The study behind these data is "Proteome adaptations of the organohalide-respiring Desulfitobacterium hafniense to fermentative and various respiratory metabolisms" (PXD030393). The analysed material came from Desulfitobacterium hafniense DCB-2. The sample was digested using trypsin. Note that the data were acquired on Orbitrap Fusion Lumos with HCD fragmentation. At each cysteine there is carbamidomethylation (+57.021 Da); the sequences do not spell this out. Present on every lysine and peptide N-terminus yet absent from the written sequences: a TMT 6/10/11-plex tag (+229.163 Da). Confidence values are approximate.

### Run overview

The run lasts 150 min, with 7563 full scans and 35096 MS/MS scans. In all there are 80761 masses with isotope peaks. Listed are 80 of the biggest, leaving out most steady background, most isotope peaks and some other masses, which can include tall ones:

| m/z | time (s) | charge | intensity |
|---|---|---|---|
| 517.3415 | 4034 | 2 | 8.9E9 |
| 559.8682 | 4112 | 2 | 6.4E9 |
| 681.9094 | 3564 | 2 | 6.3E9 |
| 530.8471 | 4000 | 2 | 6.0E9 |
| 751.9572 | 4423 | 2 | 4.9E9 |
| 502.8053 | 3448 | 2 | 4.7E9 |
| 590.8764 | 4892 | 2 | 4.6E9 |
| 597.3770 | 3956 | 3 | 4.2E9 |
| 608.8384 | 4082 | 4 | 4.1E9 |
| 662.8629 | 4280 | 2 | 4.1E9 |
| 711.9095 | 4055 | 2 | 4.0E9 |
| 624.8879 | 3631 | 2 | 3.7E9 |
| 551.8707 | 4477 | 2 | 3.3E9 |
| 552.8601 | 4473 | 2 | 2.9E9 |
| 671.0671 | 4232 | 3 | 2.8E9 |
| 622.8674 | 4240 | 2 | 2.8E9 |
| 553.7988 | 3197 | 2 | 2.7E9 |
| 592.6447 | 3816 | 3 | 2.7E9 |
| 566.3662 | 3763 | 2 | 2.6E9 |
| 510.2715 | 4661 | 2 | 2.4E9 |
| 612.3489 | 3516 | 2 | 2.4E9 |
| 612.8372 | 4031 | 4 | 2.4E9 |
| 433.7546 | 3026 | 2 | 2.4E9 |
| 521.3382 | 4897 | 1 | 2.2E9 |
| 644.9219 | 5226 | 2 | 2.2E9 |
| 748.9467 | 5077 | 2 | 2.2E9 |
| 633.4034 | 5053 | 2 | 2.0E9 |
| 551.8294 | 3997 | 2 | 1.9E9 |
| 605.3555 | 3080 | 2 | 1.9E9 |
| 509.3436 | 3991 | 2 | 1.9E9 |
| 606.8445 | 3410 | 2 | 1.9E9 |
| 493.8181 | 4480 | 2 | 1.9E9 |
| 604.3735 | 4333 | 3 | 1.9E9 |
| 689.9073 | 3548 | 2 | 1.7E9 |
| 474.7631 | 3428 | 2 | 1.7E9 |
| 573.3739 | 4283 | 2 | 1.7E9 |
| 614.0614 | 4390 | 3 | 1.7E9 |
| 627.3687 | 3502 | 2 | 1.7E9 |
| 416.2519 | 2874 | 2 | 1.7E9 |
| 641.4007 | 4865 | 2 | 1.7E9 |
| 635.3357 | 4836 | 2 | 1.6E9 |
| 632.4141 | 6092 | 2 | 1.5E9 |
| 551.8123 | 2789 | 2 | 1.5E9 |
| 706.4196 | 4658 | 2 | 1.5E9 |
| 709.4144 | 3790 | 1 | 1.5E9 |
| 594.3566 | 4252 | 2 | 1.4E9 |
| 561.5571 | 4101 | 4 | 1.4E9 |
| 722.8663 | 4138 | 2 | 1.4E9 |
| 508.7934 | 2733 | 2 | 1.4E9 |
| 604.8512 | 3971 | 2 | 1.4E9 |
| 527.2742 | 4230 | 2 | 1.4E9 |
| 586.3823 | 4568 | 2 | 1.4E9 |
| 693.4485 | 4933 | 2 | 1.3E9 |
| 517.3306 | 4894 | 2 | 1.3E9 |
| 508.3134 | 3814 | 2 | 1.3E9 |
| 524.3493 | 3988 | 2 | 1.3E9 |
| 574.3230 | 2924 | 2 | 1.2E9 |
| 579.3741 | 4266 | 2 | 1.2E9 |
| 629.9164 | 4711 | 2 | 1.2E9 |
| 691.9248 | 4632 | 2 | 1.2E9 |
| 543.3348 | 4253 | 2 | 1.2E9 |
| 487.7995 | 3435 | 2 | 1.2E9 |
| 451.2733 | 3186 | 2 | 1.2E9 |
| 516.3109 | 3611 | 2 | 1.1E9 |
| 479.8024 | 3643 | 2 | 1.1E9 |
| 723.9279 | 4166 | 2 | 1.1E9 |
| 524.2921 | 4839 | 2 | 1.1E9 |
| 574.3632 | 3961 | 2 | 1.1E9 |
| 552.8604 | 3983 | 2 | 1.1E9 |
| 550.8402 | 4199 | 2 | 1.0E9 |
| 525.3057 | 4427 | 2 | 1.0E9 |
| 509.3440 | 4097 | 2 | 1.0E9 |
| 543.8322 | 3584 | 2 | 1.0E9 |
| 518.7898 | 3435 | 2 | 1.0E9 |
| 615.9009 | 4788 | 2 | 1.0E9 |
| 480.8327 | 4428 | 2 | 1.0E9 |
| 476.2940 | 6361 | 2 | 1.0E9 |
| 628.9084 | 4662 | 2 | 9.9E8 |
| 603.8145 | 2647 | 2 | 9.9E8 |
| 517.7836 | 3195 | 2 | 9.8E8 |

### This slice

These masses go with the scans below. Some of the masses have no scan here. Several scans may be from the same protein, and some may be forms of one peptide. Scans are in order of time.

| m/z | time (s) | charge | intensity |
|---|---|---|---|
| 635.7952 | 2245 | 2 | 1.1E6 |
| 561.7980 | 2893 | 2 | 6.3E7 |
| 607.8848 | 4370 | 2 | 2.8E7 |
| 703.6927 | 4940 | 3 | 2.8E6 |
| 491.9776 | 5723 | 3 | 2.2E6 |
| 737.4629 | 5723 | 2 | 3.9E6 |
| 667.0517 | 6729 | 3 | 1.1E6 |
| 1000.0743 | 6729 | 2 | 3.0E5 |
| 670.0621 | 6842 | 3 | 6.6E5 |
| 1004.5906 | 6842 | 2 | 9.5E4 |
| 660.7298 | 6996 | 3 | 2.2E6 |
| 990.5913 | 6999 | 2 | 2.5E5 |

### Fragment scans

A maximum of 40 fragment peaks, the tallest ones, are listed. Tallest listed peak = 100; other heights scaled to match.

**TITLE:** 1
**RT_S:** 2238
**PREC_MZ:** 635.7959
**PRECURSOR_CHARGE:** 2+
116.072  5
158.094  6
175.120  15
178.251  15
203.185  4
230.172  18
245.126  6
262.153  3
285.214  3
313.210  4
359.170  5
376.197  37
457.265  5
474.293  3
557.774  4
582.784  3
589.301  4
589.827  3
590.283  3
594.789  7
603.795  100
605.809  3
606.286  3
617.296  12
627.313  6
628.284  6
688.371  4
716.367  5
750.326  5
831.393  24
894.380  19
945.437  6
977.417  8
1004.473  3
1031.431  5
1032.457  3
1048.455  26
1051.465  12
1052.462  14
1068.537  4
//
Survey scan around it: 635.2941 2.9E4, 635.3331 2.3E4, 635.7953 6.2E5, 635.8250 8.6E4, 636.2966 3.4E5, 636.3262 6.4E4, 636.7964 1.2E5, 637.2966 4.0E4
Peak annotations:
y1 175.120
y2 262.153
y3 376.197
y6 750.326
y8 894.380
y1-NH3 158.094
y2-NH3 245.126
y3-NH3 359.170
b3-CH4SO 457.265
b4-CH4SO 617.296
b5-CH4SO 716.367
b6-CH4SO 831.393
b7-CH4SO 945.437
prec-CH4SO++ 603.795
intact tag 230.172
Call: M(ox)GSCVDNSR (0.99)
Protein: Carbon monoxide dehydrogenase (Dhaf_0882, B8FX59)

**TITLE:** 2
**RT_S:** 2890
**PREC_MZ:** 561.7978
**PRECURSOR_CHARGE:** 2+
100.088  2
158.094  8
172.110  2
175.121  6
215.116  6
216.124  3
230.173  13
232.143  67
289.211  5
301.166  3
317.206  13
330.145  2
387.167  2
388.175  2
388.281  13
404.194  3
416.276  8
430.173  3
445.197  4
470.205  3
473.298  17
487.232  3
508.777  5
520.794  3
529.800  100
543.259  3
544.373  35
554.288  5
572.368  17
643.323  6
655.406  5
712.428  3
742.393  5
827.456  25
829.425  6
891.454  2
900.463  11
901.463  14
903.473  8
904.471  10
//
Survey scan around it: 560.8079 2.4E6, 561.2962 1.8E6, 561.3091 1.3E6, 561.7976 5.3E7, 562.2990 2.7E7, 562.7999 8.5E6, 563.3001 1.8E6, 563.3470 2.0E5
Peak annotations:
y1 175.121
y2 232.143
y4 404.194
b1 317.206
b2 416.276
b3 473.298
b4 572.368
b7 891.454
y1-NH3 158.094
y2-NH3 215.116
y3-NH3 330.145
y4-NH3 387.167
y5-CH4SO 487.232
y7-CH4SO 643.323
y8-CH4SO 742.393
b5-CH4SO 655.406
b6-CH4SO 712.428
b7-CH4SO 827.456
a1 289.211
a2 388.281
a4 544.373
prec-CH4SO++ 529.800
intact tag 230.173
Call: SVGVM(ox)GDGR (0.99)
Protein: GMP synthase [glutamine-hydrolyzing] (guaA, B8FNW7)

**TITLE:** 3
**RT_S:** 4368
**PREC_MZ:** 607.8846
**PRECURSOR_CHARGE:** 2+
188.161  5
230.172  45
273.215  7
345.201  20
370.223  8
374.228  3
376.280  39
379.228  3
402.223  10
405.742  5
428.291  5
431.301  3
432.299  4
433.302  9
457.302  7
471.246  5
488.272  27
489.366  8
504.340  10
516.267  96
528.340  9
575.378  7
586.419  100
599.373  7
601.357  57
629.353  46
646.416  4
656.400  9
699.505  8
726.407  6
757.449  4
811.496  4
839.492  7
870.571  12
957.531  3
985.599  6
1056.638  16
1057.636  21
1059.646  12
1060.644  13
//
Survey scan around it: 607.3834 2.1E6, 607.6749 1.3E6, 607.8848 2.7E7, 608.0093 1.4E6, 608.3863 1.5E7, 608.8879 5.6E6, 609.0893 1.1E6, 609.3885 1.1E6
Peak annotations:
y1 376.280
y2 489.366
y3 586.419
y4 699.505
y6 870.571
b1 345.201
b2 402.223
b3 516.267
b4 629.353
b5 726.407
b6 839.492
a2 374.228
a3 488.272
a4 601.357
a6 811.496
prec-NH3++ 599.373
intact tag 230.172
Call: DGNIPLK (0.99)
Protein: Dipeptidase (Dhaf_2770, B8FX75)

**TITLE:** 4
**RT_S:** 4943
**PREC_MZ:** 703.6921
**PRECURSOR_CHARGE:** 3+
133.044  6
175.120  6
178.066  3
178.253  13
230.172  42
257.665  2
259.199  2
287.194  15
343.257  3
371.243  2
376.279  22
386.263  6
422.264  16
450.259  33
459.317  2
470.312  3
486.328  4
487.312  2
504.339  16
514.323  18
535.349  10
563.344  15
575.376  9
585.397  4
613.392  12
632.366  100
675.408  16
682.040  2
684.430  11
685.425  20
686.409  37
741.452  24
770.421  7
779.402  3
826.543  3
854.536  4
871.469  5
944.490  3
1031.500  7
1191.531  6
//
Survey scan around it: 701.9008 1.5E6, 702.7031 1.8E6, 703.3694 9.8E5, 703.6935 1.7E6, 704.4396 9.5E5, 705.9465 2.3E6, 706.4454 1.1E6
Peak annotations:
y1 175.120
b1 287.194
b2 386.263
b3 514.323
b4 613.392
b5 684.430
b6 741.452
b7 854.536
y3-CH4SO 371.243
y4-CH4SO 470.312
y7-CH4SO 770.421
y8-CH4SO 871.469
y9-CH4SO 1031.500
y10-CH4SO 1191.531
a1 259.199
a3 486.328
a4 585.397
a7 826.543
Imm-C(cam) 133.044
intact tag 230.172
Call: GVQVAGICCTGNEVLM(ox)R (0.99)
Protein: Carbon monoxide dehydrogenase (Dhaf_0882, B8FX59)

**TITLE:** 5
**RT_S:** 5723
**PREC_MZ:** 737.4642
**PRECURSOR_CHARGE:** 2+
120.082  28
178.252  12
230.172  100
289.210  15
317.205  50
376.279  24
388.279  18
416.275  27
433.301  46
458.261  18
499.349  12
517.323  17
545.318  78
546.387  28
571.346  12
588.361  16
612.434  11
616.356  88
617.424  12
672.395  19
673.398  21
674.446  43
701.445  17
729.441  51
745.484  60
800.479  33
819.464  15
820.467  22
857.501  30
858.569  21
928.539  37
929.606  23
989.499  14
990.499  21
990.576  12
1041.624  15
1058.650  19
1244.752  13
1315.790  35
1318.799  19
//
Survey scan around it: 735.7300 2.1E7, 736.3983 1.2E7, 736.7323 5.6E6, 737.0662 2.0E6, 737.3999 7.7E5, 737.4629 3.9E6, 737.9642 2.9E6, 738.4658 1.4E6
Peak annotations:
y1 376.279
y2 433.301
y3 546.387
y4 617.424
y5 674.446
y6 745.484
y7 858.569
y8 929.606
y9 1058.650
b1 317.205
b2 416.275
b3 545.318
b4 616.356
b5 729.441
b6 800.479
b7 857.501
b8 928.539
b9 1041.624
a1 289.210
a2 388.279
a3 517.323
a4 588.361
a5 701.445
intact tag 230.172
Call: SVEAIAGALGK (0.99)
Protein: Carbon monoxide dehydrogenase (Dhaf_0882, B8FX59)

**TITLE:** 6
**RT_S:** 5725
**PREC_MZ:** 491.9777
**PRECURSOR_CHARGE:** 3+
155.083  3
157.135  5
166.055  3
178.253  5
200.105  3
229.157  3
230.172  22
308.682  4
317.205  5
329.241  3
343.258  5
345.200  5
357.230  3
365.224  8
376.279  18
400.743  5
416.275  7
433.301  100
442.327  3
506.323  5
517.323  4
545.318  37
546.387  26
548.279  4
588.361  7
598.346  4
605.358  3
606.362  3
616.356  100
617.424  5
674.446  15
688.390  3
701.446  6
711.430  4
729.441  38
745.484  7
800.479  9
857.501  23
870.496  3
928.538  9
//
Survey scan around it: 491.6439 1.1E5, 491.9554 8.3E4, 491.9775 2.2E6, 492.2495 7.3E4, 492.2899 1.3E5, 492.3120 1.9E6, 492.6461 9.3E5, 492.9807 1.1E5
The same neutral mass as scan 5, in a different charge state and at about the same time. Recurring here: that scan's b7, b8, y1, y2, y3, y4, y5 and y6.
Peak annotations:
y1 376.279
y2 433.301
y3 546.387
y4 617.424
y5 674.446
y6 745.484
b1 317.205
b2 416.275
b3 545.318
b4 616.356
b5 729.441
b6 800.479
b7 857.501
b8 928.538
b4-H2O 598.346
b5-H2O 711.430
a3 517.323
a4 588.361
a5 701.446
int. AGA 200.105
intact tag 230.172
Call: SVEAIAGALGK (0.99)
Protein: Carbon monoxide dehydrogenase (Dhaf_0882, B8FX59)

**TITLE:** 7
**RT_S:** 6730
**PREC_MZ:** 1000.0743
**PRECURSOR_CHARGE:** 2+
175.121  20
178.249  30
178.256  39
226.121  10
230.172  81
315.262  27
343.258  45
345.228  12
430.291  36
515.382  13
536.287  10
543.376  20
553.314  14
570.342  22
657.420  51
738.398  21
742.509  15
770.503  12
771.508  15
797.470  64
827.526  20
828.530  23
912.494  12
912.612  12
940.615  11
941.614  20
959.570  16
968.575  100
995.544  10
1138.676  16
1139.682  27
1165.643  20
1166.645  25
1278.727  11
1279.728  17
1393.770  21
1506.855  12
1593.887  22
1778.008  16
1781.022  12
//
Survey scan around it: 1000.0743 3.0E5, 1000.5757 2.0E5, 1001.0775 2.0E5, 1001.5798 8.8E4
Peak annotations:
y1 175.121
y3 345.228
y5 570.342
y7 797.470
y8 912.494
b1 343.258
b2 430.291
b3 543.376
b4 657.420
b5 770.503
b6 827.526
b7 940.615
y5-NH3 553.314
y11-CH4SO 1165.643
y12-CH4SO 1278.727
b9-CH4SO 1138.676
a1 315.262
a3 515.382
a5 742.509
a7 912.612
intact tag 230.172
y11-CH4SO isotope 1166.645
y12-CH4SO isotope 1279.728
Call: LSLNLGIM(ox)DLNPQGLR (0.99)
Protein: Dipeptidase (Dhaf_2770, B8FX75)

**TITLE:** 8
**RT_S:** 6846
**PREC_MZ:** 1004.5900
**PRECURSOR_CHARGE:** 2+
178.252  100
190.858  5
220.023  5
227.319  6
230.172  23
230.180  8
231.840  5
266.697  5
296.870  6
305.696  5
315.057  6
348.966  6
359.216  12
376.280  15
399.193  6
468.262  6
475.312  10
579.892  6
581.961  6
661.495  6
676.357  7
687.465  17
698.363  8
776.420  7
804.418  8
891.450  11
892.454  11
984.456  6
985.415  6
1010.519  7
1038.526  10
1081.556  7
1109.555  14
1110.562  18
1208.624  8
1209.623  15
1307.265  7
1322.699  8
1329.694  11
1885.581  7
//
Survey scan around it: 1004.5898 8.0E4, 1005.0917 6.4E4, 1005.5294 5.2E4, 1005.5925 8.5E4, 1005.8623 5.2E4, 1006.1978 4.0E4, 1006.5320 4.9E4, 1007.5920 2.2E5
Peak annotations:
y1 376.280
y4 687.465
b1 359.216
b3 676.357
b4 804.418
b5 891.450
b6 1038.526
b7 1109.555
b8 1208.624
a4 776.420
a6 1010.519
a7 1081.556
intact tag 230.172
b5 isotope 892.454
b7 isotope 1110.562
Call: EVW(diox)QSFAVLPTIK (0.90)
Protein: GMP synthase [glutamine-hydrolyzing] (guaA, B8FNW7)

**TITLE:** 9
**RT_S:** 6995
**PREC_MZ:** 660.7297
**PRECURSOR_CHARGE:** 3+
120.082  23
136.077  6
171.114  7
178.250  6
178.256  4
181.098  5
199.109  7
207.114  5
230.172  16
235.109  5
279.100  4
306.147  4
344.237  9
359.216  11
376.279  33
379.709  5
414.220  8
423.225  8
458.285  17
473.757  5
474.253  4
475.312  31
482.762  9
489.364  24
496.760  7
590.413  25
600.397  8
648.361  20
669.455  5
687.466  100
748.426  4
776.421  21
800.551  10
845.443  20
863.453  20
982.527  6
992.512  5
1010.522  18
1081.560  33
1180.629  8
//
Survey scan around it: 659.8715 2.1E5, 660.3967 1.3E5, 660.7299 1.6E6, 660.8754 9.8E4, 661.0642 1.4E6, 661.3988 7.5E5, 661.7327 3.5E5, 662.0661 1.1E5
Against scan 8, the neutral mass is about 28.00 Da lighter. The peaks in common include that scan's b1, y1 and y4. Shifted by that mass: scan 8's b3 to 648.361, b4 to 776.421, b5 to 863.453, b6 to 1010.522, b7 to 1081.560.
Peak annotations:
y1 376.279
y2 489.364
y3 590.413
y4 687.466
y4++ 344.237
y5 800.551
b1 359.216
b2 458.285
b3 648.361
b4 776.421
b5 863.453
b6 1010.522
b7 1081.560
b8 1180.629
y4-H2O 669.455
b5-H2O 845.443
b6-H2O 992.512
a4 748.426
a6 982.527
int. AV 171.114
int. PT-H2O 181.098
int. PT 199.109
int. SF-CO 207.114
int. SF 235.109
int. SFA 306.147
Imm-F 120.082
intact tag 230.172
Call: EVW(kyn)QSFAVLPTIK (0.90)
Protein: GMP synthase [glutamine-hydrolyzing] (guaA, B8FNW7)

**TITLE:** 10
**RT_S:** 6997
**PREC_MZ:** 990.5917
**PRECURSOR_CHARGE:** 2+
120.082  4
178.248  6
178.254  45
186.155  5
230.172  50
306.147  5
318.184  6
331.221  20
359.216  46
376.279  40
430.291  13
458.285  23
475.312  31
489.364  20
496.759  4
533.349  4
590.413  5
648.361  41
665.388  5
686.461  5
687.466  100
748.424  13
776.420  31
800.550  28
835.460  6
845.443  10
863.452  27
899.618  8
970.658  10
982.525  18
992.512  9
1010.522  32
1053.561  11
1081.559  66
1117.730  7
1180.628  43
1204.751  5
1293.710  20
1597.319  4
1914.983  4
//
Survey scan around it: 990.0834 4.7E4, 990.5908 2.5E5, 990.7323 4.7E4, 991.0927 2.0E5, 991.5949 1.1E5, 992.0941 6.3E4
The same neutral mass as scan 9, at another charge and at about the same time. Shared peaks include scan 9's b6, b7, b8, y1, y2, y3, y4 and y5.
Peak annotations:
y1 376.279
y2 489.364
y3 590.413
y4 687.466
y5 800.550
y6 899.618
y7 970.658
y8 1117.730
y9 1204.751
b1 359.216
b2 458.285
b3 648.361
b4 776.420
b5 863.452
b6 1010.522
b7 1081.559
b8 1180.628
b9 1293.710
b5-H2O 845.443
b6-H2O 992.512
a1 331.221
a2 430.291
a4 748.424
a5 835.460
a6 982.525
a7 1053.561
int. SFA 306.147
int. FAV 318.184
Imm-F 120.082
intact tag 230.172
Call: EVW(kyn)QSFAVLPTIK (0.90)
Protein: GMP synthase [glutamine-hydrolyzing] (guaA, B8FNW7)

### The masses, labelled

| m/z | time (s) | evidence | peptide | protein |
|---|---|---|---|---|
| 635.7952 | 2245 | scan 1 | M(ox)GSCVDNSR | Carbon monoxide dehydrogenase (B8FX59) |
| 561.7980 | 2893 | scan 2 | SVGVM(ox)GDGR | guaA |
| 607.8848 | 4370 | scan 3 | DGNIPLK | Dipeptidase (B8FX75) |
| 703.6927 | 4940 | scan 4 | GVQVAGICCTGNEVLM(ox)R | Carbon monoxide dehydrogenase (B8FX59) |
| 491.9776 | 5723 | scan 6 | SVEAIAGALGK | Carbon monoxide dehydrogenase (B8FX59) |
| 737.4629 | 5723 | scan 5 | SVEAIAGALGK | Carbon monoxide dehydrogenase (B8FX59) |
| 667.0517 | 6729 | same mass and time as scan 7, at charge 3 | LSLNLGIM(ox)DLNPQGLR | Dipeptidase (B8FX75) |
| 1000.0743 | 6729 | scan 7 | LSLNLGIM(ox)DLNPQGLR | Dipeptidase (B8FX75) |
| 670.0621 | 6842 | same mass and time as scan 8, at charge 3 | EVW(diox)QSFAVLPTIK | guaA |
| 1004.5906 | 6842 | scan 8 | EVW(diox)QSFAVLPTIK | guaA |
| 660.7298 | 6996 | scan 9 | EVW(kyn)QSFAVLPTIK | guaA |
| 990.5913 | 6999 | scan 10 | EVW(kyn)QSFAVLPTIK | guaA |

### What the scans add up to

- Scans 1, 4, 5 and 6: 3 peptides of Carbon monoxide dehydrogenase (Dhaf_0882, B8FX59). These scans cover residues 286-302, 407-417 and 522-530 of its 635 residues.
- Scans 2, 8, 9 and 10: 2 peptides of GMP synthase [glutamine-hydrolyzing] (guaA, B8FNW7). These scans cover residues 428-449 of its 510 residues.
- Scans 3 and 7: 2 peptides of Dipeptidase (Dhaf_2770, B8FX75). These scans cover residues 135-141 and 328-343 of its 467 residues.